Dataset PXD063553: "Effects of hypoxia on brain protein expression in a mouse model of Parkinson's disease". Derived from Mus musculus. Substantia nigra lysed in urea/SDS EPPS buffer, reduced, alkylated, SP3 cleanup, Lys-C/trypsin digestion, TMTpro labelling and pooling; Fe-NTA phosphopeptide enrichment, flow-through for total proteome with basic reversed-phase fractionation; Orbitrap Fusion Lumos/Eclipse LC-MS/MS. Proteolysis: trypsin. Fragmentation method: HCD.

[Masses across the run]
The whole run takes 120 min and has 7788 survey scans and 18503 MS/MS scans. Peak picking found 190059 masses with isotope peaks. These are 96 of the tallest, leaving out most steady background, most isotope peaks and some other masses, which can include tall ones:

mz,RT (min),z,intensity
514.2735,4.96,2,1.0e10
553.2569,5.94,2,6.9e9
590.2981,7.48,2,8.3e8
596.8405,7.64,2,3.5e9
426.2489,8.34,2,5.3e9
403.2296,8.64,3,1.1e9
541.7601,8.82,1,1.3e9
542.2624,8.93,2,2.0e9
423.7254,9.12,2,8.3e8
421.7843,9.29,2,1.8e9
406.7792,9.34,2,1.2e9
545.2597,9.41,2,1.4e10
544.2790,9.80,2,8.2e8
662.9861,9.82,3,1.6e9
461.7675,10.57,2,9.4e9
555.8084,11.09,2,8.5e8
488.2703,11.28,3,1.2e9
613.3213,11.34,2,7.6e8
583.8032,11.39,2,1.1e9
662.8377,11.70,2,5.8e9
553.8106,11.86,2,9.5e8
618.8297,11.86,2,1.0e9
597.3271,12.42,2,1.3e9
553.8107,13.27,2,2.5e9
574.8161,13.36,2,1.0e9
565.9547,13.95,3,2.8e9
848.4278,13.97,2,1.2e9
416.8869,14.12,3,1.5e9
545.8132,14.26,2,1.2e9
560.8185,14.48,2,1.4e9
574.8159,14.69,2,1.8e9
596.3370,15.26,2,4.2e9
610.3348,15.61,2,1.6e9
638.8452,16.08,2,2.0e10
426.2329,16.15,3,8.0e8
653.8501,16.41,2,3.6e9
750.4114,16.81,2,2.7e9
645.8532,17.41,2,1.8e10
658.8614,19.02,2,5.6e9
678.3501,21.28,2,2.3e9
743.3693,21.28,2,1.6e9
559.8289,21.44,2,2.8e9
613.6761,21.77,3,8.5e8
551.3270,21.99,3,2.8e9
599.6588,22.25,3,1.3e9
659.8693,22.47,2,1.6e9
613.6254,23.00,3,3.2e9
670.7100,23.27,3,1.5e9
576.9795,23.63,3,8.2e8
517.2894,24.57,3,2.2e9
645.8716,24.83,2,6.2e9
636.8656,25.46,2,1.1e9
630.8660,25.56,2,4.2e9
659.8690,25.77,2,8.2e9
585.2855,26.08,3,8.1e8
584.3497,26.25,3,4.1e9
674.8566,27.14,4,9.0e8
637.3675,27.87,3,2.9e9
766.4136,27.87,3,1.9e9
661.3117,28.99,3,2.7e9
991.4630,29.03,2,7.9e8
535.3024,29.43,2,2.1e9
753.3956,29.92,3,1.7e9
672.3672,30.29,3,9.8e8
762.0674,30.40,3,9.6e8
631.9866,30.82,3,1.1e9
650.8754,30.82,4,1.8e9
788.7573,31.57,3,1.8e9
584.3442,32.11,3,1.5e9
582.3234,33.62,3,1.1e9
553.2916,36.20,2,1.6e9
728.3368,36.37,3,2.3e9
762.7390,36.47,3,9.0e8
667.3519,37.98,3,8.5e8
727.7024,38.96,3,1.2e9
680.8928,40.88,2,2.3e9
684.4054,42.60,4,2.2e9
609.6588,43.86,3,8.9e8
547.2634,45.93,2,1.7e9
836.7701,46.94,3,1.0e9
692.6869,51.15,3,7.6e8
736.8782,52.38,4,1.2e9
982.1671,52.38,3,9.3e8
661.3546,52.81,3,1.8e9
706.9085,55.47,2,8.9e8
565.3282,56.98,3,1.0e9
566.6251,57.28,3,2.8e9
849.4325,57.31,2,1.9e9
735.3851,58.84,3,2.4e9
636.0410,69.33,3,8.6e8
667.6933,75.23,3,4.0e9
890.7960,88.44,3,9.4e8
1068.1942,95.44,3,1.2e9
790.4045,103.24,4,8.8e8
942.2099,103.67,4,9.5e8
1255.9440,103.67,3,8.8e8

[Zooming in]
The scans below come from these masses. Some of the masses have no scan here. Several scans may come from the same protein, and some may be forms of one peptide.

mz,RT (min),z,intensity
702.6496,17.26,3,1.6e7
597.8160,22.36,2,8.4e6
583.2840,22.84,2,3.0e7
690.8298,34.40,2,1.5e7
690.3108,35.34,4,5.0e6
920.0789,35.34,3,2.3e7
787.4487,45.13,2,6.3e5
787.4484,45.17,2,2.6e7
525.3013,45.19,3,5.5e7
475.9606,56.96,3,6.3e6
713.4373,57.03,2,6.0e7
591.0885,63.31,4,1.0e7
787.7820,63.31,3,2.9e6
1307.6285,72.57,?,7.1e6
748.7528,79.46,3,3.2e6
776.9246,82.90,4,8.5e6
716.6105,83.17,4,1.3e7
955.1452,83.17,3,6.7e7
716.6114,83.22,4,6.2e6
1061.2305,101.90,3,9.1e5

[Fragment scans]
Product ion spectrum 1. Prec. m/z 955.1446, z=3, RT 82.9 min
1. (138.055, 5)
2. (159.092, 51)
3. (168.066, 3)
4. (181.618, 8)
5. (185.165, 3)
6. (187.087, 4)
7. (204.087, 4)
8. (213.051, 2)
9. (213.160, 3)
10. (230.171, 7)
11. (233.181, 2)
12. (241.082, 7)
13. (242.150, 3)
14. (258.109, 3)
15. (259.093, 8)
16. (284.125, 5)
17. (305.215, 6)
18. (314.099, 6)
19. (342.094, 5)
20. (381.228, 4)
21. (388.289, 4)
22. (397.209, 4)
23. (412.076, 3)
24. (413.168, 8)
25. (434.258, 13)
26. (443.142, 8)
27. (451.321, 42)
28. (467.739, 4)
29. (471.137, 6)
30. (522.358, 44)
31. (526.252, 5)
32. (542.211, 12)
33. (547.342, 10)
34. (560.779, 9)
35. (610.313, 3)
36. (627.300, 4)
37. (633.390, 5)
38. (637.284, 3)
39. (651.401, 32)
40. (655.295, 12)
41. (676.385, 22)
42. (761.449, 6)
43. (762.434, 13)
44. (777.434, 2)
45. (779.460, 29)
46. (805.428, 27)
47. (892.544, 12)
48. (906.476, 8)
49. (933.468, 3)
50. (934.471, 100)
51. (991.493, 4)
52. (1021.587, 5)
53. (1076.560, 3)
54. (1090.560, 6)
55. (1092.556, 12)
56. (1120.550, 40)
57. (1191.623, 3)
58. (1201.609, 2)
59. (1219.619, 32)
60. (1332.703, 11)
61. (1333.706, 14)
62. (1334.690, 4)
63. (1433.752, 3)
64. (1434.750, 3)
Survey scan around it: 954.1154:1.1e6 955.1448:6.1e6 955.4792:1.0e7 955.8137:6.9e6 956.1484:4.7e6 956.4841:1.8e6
Annotation: {"y1": 451.32, "y2": 522.36, "y3": 651.40, "y4": 779.46, "y5": 892.54, "y6": 1021.59, "b1": 434.26, "b2": 547.34, "b3": 676.39, "b4": 805.43, "b5": 934.47, "b6": 1120.55, "b7": 1219.62, "b8": 1332.70, "y3-H2O": 633.39, "y4-H2O": 761.45, "y4-NH3": 762.43, "y4-H2O++": 381.23, "y9-H3PO4": 1334.69, "y10-H3PO4": 1433.75, "b7-H2O": 1201.61, "a4": 777.43, "a5": 906.48, "a6": 1092.56, "a7": 1191.62, "int VI-CO": 185.17, "int VI": 213.16, "int EE-H2O": 241.08, "int IQ": 242.15, "int QE": 258.11, "int EE": 259.09, "int S[Phospho]DE": 412.08, "Imm-W": 159.09, "intact tag": 305.22, "b8 iso1": 1333.71, "y10-H3PO4 iso1": 1434.75}
Possible identities: {"[TMTpro]-ELEEEWVIVS[Phospho]DEEIQEAK[TMTpro]": 0.99}

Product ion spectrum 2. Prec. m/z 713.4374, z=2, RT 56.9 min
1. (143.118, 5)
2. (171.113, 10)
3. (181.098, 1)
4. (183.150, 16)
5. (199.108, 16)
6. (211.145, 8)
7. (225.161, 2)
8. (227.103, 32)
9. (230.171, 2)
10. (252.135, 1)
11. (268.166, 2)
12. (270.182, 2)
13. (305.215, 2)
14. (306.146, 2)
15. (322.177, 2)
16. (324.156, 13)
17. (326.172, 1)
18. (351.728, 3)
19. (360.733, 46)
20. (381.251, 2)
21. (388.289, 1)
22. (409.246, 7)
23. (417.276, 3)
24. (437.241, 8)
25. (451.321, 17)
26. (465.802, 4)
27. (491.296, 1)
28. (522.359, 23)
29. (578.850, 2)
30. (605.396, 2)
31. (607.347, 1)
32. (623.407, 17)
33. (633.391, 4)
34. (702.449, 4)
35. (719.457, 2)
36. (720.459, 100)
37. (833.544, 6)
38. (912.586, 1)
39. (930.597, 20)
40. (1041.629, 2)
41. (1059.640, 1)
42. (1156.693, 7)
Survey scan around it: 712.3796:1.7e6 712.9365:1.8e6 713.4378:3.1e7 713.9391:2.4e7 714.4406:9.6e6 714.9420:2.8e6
Annotation: {"y1": 451.32, "y2": 522.36, "y3": 623.41, "y4": 720.46, "y5": 833.54, "y5++": 417.28, "y6": 930.60, "y6++": 465.80, "y7": 1059.64, "y8": 1156.69, "y8++": 578.85, "b2": 171.11, "b3": 270.18, "y3-H2O": 605.40, "y4-H2O": 702.45, "y6-H2O": 912.59, "y7-H2O": 1041.63, "a2": 143.12, "int PT-H2O": 181.10, "int PL-CO": 183.15, "int PT": 199.11, "int PL": 211.15, "int PE": 227.10, "int PEP-H2O": 306.15, "int PEP": 324.16, "int VPE": 326.17, "int PLPT": 409.25, "int PEPL": 437.24, "intact tag": 305.22}
Possible identities: {"GLVPEPLPTAK[TMTpro]": 0.99}

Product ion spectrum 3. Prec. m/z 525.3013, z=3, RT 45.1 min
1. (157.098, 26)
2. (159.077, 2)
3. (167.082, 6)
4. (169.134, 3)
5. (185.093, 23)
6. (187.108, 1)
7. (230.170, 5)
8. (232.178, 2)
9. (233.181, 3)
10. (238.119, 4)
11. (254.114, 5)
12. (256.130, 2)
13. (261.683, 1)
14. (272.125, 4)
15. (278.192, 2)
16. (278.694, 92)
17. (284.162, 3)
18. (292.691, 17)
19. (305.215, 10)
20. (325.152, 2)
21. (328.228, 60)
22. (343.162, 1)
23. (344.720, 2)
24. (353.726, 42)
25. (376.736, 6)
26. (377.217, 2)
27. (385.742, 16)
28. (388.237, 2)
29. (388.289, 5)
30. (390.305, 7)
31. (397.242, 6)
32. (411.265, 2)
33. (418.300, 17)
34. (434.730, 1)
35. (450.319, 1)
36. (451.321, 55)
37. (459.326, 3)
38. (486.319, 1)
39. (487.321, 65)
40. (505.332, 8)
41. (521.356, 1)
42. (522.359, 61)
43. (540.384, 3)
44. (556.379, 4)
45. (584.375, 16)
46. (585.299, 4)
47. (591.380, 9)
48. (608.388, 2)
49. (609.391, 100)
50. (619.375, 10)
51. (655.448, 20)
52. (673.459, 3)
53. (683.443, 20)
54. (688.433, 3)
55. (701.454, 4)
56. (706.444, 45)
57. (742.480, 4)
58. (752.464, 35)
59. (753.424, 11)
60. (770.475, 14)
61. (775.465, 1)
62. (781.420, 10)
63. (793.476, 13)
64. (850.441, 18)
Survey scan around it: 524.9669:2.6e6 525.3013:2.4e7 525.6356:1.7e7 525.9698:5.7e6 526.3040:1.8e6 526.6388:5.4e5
Annotation: {"y1": 451.32, "y2": 522.36, "y2++": 261.68, "y3": 609.39, "y4": 706.44, "y4++": 353.73, "y5": 793.48, "y5++": 397.24, "b1": 418.30, "b2": 585.30, "b4": 781.42, "y2-NH3": 505.33, "y3-H2O": 591.38, "y4-H2O": 688.43, "y4-H2O++": 344.72, "y5-H2O": 775.47, "y5-H2O++": 388.24, "b2-H3PO4": 487.32, "b3-H3PO4": 584.38, "b4-H3PO4": 683.44, "b5-H3PO4": 770.48, "b5-H2O": 850.44, "a1": 390.31, "a4": 753.42, "int SP-CO": 157.10, "int SA": 159.08, "int SP-H2O": 167.08, "int SP": 185.09, "int VS": 187.11, "int PSA-H2O": 238.12, "int SPS-H2O": 254.11, "int PSA": 256.13, "int SPS": 272.13, "int PVS": 284.16, "int SPSA": 343.16, "intact tag": 305.22}
Possible identities: {"[TMTpro]-LS[Phospho]PVSPSAK[TMTpro]": 0.99}

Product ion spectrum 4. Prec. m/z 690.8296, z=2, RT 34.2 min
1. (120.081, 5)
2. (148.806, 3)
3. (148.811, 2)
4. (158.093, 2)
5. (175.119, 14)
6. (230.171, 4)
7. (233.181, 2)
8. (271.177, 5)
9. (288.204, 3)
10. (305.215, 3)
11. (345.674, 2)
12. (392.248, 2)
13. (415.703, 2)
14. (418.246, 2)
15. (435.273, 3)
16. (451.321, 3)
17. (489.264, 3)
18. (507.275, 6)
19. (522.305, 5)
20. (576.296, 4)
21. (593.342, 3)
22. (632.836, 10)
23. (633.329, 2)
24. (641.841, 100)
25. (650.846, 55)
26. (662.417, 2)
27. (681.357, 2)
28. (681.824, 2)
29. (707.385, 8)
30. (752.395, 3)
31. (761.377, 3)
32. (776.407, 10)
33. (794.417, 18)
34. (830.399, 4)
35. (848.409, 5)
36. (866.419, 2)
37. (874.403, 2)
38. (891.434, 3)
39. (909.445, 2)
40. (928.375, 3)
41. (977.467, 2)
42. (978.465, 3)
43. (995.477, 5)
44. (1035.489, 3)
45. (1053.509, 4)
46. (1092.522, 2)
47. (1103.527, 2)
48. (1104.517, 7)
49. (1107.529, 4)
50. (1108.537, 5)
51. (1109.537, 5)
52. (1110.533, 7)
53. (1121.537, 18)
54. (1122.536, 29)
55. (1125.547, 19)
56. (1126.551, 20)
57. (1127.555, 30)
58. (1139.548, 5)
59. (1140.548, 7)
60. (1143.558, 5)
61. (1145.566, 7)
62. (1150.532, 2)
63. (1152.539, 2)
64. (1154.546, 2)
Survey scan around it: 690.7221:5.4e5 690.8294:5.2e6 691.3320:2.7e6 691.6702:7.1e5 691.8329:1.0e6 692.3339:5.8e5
Annotation: {"y1": 175.12, "y2": 288.20, "y3": 435.27, "y4": 522.31, "y5": 593.34, "y6": 707.39, "b1": 392.25, "b2": 507.28, "y1-NH3": 158.09, "y2-NH3": 271.18, "y3-NH3": 418.25, "y7-H3PO4": 776.41, "y8-H3PO4": 891.43, "b2-H2O": 489.26, "b3-H3PO4": 576.30, "b5-H3PO4": 761.38, "b6-H3PO4": 848.41, "b6-H2O": 928.38, "b7-H3PO4": 995.48, "prec-H3PO4++": 641.84, "prec-H2O++": 681.82, "Imm-F": 120.08, "intact tag": 305.22}
Possible identities: {"[TMTpro]-SDS[Phospho]NASFLR": 0.90, "[TMTpro]-S[Phospho]DSNASFLR": 0.10}

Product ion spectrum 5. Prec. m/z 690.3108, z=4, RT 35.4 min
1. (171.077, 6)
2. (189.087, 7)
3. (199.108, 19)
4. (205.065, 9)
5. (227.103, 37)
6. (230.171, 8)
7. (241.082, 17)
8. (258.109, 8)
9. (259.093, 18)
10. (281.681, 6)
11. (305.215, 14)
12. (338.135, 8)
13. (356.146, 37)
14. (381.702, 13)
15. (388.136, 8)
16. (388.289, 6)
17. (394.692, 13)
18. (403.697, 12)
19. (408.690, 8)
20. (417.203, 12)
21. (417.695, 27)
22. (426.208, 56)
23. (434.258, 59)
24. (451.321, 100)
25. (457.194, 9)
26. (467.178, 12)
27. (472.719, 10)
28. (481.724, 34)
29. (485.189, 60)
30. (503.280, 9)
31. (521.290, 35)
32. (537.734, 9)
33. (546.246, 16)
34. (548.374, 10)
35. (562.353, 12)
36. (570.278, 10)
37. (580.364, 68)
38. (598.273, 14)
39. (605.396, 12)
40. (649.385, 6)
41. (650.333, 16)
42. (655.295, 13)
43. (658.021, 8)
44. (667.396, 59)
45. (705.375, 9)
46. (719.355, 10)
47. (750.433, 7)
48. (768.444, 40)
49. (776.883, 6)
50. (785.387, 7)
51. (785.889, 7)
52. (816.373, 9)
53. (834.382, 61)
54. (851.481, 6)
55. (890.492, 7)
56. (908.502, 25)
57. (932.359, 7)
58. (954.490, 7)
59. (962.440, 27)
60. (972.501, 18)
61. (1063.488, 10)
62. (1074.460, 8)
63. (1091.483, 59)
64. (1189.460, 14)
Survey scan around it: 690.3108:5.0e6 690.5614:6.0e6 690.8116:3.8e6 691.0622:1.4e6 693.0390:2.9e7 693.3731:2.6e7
Annotation: {"y1": 451.32, "y2": 580.36, "y3": 667.40, "y4": 768.44, "y6": 972.50, "y11++": 785.39, "b1": 434.26, "b2": 521.29, "b3": 650.33, "b5": 932.36, "b7": 1189.46, "y2-H2O": 562.35, "y2-H2O++": 281.68, "y3-H2O": 649.39, "y4-H2O": 750.43, "y5-CH4SO": 851.48, "y6-CH4SO": 908.50, "y6-H2O": 954.49, "b2-H2O": 503.28, "b4-H3PO4": 719.36, "b5-H3PO4": 834.38, "b6-H3PO4": 962.44, "b7-H3PO4": 1091.48, "int TS-H2O": 171.08, "int TS": 189.09, "int EP-CO": 199.11, "int GM[Oxidation]": 205.07, "int EP": 227.10, "int EE-H2O": 241.08, "int QE": 258.11, "int EE": 259.09, "int EPE-H2O": 338.14, "int EPE": 356.15, "int EEE": 388.14, "int EPEE": 485.19, "int PEEEI": 598.27, "int PEEEIG": 655.30, "intact tag": 305.22, "y11++ iso1": 785.89}
Possible identities: {"[TMTpro]-ESES[Phospho]DQEPEEEIGM[Oxidation]TSEK[TMTpro]": 0.99}

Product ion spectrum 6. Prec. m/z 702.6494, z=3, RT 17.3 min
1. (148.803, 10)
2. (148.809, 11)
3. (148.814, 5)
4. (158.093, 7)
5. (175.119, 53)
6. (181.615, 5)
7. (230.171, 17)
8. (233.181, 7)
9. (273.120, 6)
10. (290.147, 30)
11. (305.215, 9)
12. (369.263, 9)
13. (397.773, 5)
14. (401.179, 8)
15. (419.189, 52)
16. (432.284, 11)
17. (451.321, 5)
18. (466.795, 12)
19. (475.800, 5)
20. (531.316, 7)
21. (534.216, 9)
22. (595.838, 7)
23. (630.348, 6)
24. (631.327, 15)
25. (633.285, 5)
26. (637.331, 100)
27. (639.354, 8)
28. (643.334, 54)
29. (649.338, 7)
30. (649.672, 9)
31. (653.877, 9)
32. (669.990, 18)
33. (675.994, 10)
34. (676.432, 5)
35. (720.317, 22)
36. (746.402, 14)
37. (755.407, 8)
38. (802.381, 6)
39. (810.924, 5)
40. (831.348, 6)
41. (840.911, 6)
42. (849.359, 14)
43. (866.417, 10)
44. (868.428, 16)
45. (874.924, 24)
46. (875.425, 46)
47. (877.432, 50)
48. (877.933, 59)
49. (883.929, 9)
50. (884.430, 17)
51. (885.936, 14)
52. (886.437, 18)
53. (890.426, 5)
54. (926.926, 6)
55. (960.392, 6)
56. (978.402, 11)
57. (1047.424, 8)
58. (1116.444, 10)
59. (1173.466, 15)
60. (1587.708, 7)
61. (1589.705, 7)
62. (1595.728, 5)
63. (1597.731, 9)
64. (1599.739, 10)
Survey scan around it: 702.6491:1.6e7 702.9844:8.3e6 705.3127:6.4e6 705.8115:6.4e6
Annotation: {"y1": 175.12, "y2": 290.15, "y3": 419.19, "y4": 534.22, "y5": 633.29, "y6": 720.32, "y7": 849.36, "y8": 978.40, "b1++": 369.26, "b2++": 397.77, "y1-NH3": 158.09, "y2-NH3": 273.12, "y3-H2O": 401.18, "y7-H2O": 831.35, "y8-H2O": 960.39, "y9-H3PO4": 1047.42, "b3-H3PO4++": 432.28, "prec-H3PO4+++": 669.99, "intact tag": 305.22}
Possible identities: {"[TMTpro]-K[TMTpro]GS[Phospho]S[Phospho]EESVDEDR": 0.99}

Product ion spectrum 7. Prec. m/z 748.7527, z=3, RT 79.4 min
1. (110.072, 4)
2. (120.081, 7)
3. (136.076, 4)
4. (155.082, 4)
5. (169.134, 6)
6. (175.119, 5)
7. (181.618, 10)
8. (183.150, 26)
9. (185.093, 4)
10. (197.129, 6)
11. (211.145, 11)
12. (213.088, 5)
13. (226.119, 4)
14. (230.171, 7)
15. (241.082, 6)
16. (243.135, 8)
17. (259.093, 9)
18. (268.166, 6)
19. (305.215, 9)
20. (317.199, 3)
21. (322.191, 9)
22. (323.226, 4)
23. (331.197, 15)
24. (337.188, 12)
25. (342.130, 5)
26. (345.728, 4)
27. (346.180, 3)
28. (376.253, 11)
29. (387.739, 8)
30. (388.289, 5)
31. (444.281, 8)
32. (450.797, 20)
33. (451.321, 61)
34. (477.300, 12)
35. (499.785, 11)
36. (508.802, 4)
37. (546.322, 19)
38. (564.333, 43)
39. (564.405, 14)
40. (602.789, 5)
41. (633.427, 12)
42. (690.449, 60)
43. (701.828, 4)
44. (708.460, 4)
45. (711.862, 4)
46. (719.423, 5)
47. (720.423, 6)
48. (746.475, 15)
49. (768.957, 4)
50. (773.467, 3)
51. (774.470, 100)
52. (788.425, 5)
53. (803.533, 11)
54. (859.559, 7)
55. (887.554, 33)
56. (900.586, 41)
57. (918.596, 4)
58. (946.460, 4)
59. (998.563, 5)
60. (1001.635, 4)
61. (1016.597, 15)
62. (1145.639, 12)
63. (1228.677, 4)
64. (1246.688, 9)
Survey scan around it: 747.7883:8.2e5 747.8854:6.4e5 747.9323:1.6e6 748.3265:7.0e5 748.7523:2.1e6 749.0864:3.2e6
Annotation: {"y1": 451.32, "y2": 564.41, "y4": 788.43, "y6": 998.56, "y6++": 499.79, "b1": 376.25, "b2": 477.30, "b3": 564.33, "b5": 774.47, "b6": 887.55, "b7": 1016.60, "b8": 1145.64, "b9": 1246.69, "y3-H3PO4": 633.43, "y4-H3PO4": 690.45, "y4-H3PO4++": 345.73, "y5-H3PO4": 803.53, "y6-H3PO4": 900.59, "y6-H3PO4++": 450.80, "y7-H3PO4": 1001.64, "b3-H2O": 546.32, "b9-H2O": 1228.68, "a5": 746.48, "a6": 859.56, "int PL-CO": 183.15, "int SP": 185.09, "int PL": 211.15, "int EE-H2O": 241.08, "int IE": 243.14, "int EE": 259.09, "int PIG": 268.17, "intact tag": 305.22}
Possible identities: {"[TMTpro]-ATSPLIEETPIGS[Phospho]IK[TMTpro]": 0.99}

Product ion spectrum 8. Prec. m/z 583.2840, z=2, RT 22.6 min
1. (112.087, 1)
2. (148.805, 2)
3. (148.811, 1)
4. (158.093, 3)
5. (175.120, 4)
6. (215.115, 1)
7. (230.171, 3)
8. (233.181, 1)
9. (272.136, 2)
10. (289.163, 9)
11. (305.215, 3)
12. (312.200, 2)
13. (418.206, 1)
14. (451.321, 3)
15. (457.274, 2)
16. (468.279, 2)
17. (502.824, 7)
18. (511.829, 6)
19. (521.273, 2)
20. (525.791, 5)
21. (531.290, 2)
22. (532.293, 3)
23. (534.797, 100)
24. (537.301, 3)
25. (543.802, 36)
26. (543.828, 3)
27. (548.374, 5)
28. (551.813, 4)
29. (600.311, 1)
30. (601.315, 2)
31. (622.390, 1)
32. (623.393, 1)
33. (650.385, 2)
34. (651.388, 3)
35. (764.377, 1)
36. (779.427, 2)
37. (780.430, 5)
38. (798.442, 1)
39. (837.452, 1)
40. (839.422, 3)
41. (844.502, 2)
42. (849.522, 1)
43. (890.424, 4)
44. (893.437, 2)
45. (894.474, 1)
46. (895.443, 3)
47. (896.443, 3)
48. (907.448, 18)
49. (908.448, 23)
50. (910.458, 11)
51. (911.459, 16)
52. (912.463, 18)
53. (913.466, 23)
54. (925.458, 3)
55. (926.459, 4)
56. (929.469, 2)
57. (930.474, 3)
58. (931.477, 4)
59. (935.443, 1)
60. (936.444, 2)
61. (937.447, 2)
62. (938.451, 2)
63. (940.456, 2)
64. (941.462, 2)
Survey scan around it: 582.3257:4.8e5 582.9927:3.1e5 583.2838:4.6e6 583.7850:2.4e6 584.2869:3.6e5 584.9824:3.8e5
Annotation: {"y1": 175.12, "y3": 289.16, "y4": 418.21, "y5": 531.29, "b1": 468.28, "y1-NH3": 158.09, "y2-NH3": 215.12, "y3-NH3": 272.14, "y6-H3PO4": 600.31, "b2-H3PO4": 537.30, "b3-H3PO4": 650.39, "b4-H3PO4": 779.43, "Imm-R-NH3": 112.09, "intact tag": 305.22}
Possible identities: {"[TMTpro]-YS[Phospho]LEGGR": 0.90}

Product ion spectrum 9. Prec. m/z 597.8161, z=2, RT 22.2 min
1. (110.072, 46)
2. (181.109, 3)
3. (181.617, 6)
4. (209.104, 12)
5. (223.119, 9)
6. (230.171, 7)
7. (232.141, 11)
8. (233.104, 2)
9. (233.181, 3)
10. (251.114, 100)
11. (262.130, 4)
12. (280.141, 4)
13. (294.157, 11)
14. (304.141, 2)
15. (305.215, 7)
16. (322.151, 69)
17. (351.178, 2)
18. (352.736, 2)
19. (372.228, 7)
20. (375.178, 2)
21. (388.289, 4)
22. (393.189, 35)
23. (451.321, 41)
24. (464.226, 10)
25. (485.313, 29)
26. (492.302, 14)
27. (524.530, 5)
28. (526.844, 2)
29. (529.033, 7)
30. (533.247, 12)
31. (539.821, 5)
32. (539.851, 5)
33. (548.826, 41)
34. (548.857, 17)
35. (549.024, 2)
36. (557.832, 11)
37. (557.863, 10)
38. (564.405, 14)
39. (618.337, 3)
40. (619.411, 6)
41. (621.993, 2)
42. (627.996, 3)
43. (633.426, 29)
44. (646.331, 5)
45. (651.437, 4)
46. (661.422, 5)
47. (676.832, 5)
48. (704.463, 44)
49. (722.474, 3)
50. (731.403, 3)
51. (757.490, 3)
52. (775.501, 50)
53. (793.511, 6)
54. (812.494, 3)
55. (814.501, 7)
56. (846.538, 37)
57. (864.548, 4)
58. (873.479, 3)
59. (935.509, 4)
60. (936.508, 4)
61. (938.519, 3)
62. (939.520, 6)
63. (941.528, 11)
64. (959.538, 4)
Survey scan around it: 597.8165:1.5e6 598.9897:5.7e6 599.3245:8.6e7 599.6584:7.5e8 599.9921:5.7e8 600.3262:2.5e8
Annotation: {"y1": 451.32, "y2": 564.41, "y3": 731.40, "y5": 873.48, "b2": 251.11, "b3": 322.15, "b4": 393.19, "b5": 464.23, "y3-H3PO4": 633.43, "y4-H3PO4": 704.46, "y4-H3PO4++": 352.74, "y5-H3PO4": 775.50, "y6-H3PO4": 846.54, "y7-H3PO4++": 492.30, "b2-H2O": 233.10, "b3-H2O": 304.14, "b4-H2O": 375.18, "b6-H3PO4": 533.25, "b7-H3PO4": 646.33, "a2": 223.12, "a3": 294.16, "prec-H3PO4++": 548.83, "int HA-CO": 181.11, "int HA": 209.10, "int HAA": 280.14, "int HAAA": 351.18, "Imm-H": 110.07, "intact tag": 305.22}
Possible identities: {"[Acetyl]-AHAAAS[Phospho]IK[TMTpro]": 0.99}

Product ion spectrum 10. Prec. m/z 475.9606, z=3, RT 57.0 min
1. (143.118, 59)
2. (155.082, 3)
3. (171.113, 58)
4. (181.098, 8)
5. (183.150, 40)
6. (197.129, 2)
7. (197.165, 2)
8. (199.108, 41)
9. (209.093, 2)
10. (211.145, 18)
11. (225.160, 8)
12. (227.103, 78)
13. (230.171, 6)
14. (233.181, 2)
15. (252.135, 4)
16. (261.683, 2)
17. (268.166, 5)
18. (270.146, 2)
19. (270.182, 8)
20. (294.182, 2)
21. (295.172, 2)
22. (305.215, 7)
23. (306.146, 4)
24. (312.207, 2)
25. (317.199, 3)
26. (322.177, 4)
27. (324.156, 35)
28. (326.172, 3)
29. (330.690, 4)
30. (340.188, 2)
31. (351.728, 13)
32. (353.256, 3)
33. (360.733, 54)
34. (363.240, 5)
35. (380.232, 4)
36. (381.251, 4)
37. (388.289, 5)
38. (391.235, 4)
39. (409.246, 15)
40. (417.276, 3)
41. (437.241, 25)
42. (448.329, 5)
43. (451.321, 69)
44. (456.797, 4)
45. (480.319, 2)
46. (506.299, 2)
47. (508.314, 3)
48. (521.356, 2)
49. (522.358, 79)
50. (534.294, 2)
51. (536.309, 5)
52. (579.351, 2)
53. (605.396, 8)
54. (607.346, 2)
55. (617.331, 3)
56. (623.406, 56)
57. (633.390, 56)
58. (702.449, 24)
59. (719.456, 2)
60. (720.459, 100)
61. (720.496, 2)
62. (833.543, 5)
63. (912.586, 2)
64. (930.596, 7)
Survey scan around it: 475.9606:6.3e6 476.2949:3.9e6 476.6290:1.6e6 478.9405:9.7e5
The same neutral mass as scan 2, at another charge and at about the same time. Shared peaks include scan 2's b3, y1, y2, y3, y4, y5, y5++ and y6.
Annotation: {"y1": 451.32, "y2": 522.36, "y2++": 261.68, "y3": 623.41, "y3++": 312.21, "y4": 720.46, "y4++": 360.73, "y5": 833.54, "y5++": 417.28, "y6": 930.60, "b2": 171.11, "b3": 270.18, "y3-H2O": 605.40, "y4-H2O": 702.45, "y4-H2O++": 351.73, "y6-H2O": 912.59, "y6-H2O++": 456.80, "a2": 143.12, "int PT-H2O": 181.10, "int PL-CO": 183.15, "int VP": 197.13, "int PT": 199.11, "int PE-H2O": 209.09, "int PL": 211.15, "int PE": 227.10, "int PTA-H2O": 252.14, "int PTA": 270.15, "int PEP-H2O": 306.15, "int EPL-H2O": 322.18, "int PEP": 324.16, "int VPE": 326.17, "int EPL": 340.19, "int PLPT": 409.25, "int PEPL": 437.24, "int PEPLP": 534.29, "intact tag": 305.22}
Possible identities: {"GLVPEPLPTAK[TMTpro]": 0.99}

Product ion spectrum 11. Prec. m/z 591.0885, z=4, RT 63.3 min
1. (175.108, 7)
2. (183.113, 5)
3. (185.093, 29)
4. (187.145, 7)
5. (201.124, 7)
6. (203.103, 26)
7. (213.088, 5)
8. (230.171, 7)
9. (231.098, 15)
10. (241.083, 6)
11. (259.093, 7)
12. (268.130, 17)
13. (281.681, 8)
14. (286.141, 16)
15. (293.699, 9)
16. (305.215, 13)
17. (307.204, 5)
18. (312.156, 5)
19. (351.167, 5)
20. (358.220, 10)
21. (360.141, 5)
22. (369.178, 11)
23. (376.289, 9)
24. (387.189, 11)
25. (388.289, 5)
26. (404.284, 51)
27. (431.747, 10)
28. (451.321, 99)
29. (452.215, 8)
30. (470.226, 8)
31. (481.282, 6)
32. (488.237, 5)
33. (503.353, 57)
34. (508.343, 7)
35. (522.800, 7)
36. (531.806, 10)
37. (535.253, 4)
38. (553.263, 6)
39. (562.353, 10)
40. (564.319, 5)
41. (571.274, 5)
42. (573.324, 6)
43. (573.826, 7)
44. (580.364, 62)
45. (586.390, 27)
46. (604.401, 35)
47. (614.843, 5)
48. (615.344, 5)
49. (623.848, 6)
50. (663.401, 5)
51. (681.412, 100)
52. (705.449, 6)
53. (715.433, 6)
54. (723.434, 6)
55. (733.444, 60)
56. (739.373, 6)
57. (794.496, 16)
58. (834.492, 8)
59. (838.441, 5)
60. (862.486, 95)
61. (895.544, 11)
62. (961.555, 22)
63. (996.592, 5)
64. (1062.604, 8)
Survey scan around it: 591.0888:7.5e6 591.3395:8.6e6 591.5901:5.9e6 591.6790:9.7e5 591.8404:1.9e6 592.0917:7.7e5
Annotation: {"y1": 451.32, "y2": 580.36, "y3": 681.41, "y4": 794.50, "y5": 895.54, "y6": 996.59, "b1": 404.28, "b2": 503.35, "b3": 604.40, "b4": 733.44, "b5": 862.49, "b6": 961.56, "b7": 1062.60, "y2-H2O": 562.35, "y2-H2O++": 281.68, "y3-H2O": 663.40, "b3-H2O": 586.39, "b4-H2O": 715.43, "a1": 376.29, "a4": 705.45, "a5": 834.49, "int TT-CO": 175.11, "int VT-H2O": 183.11, "int TT-H2O": 185.09, "int VT": 201.12, "int TT": 203.10, "int TE-H2O": 213.09, "int TE": 231.10, "int EE-H2O": 241.08, "int EE": 259.09, "int TEE": 360.14, "intact tag": 305.22}
Possible identities: {"[TMTpro]-VVTEEVTTTTTTITEK[TMTpro]": 0.99}

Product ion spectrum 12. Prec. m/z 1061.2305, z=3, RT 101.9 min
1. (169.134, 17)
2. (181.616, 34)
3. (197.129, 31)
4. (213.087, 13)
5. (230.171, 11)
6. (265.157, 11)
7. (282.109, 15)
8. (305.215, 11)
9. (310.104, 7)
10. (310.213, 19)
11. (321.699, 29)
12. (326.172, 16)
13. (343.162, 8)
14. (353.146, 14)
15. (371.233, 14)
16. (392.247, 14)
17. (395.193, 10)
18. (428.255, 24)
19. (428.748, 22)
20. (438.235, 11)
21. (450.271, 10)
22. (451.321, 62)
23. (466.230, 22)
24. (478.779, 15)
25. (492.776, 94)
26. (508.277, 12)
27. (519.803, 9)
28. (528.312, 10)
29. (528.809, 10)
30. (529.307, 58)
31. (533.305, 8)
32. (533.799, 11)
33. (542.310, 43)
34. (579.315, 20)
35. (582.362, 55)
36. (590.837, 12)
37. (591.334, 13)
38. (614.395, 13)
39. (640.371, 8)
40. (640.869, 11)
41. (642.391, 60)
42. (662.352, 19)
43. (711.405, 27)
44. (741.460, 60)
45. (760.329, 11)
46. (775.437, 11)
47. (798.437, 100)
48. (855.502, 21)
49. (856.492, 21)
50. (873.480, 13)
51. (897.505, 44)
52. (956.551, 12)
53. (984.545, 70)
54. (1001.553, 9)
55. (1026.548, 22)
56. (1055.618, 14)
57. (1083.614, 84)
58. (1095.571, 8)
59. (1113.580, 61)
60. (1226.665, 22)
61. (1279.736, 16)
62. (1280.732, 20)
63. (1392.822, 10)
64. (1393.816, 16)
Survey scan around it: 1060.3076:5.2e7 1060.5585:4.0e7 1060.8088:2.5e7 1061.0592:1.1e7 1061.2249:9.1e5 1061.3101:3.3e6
Annotation: {"y1": 451.32, "y2": 582.36, "y3": 711.41, "y4": 798.44, "y5": 897.51, "y6": 1026.55, "y7": 1113.58, "y8": 1226.67, "b1": 392.25, "b2": 529.31, "b2++": 265.16, "b3": 642.39, "b3++": 321.70, "b4": 741.46, "b4++": 371.23, "b5": 855.50, "b5++": 428.26, "b6": 984.55, "b6++": 492.78, "b7": 1083.61, "b7++": 542.31, "b8++": 590.84, "b9": 1279.74, "b9++": 640.37, "b10": 1392.82, "y7-H2O": 1095.57, "b7-H2O++": 533.31, "b7-NH3++": 533.80, "a3": 614.40, "a6": 956.55, "a7": 1055.62, "int VP-CO": 169.13, "int VP": 197.13, "int PD": 213.09, "int PVL": 310.21, "int EVP": 326.17, "int VNE": 343.16, "intact tag": 305.22, "b8++ iso1": 591.33, "b9++ iso1": 640.87, "b9 iso1": 1280.73, "b10 iso1": 1393.82}
Possible identities: {"[TMTpro]-SHLVNEVPVLAS[Phospho]PDLLSEVSEMK[TMTpro]": 0.99}

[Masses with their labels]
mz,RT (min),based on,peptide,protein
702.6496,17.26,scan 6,[TMTpro]-K[TMTpro]GS[Phospho]S[Phospho]EESVDEDR,Ank2
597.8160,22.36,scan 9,[Acetyl]-AHAAAS[Phospho]IK[TMTpro],a variant or close relative of Ank2
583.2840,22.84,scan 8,[TMTpro]-YS[Phospho]LEGGR,Ank2
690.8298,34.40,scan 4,[TMTpro]-SDS[Phospho]NASFLR (site uncertain),Ank2
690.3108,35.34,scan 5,[TMTpro]-ESES[Phospho]DQEPEEEIGM[Oxidation]TSEK[TMTpro],Ank2
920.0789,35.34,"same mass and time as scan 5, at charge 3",[TMTpro]-ESES[Phospho]DQEPEEEIGM[Oxidation]TSEK[TMTpro],Ank2
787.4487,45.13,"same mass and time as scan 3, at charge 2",[TMTpro]-LS[Phospho]PVSPSAK[TMTpro],Ank2
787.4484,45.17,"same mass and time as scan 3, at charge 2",[TMTpro]-LS[Phospho]PVSPSAK[TMTpro],Ank2
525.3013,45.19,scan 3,[TMTpro]-LS[Phospho]PVSPSAK[TMTpro],Ank2
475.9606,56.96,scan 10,GLVPEPLPTAK[TMTpro],Ank2
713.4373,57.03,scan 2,GLVPEPLPTAK[TMTpro],Ank2
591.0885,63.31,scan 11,[TMTpro]-VVTEEVTTTTTTITEK[TMTpro],Ank2
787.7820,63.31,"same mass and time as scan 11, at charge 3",[TMTpro]-VVTEEVTTTTTTITEK[TMTpro],Ank2
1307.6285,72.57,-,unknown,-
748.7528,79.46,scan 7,[TMTpro]-ATSPLIEETPIGS[Phospho]IK[TMTpro],Ank2
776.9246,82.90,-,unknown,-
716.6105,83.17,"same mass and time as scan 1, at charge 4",[TMTpro]-ELEEEWVIVS[Phospho]DEEIQEAK[TMTpro],Ank2
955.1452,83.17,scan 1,[TMTpro]-ELEEEWVIVS[Phospho]DEEIQEAK[TMTpro],Ank2
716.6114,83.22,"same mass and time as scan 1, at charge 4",[TMTpro]-ELEEEWVIVS[Phospho]DEEIQEAK[TMTpro],Ank2
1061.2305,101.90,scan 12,[TMTpro]-SHLVNEVPVLAS[Phospho]PDLLSEVSEMK[TMTpro],Ank2

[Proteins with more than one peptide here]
- Scans 1, 2, 3, 4, 5, 6, 7, 8, 9, 10, 11 and 12: 11 peptides of Ankyrin-2 (Ank2, Q8C8R3) or of its close relatives.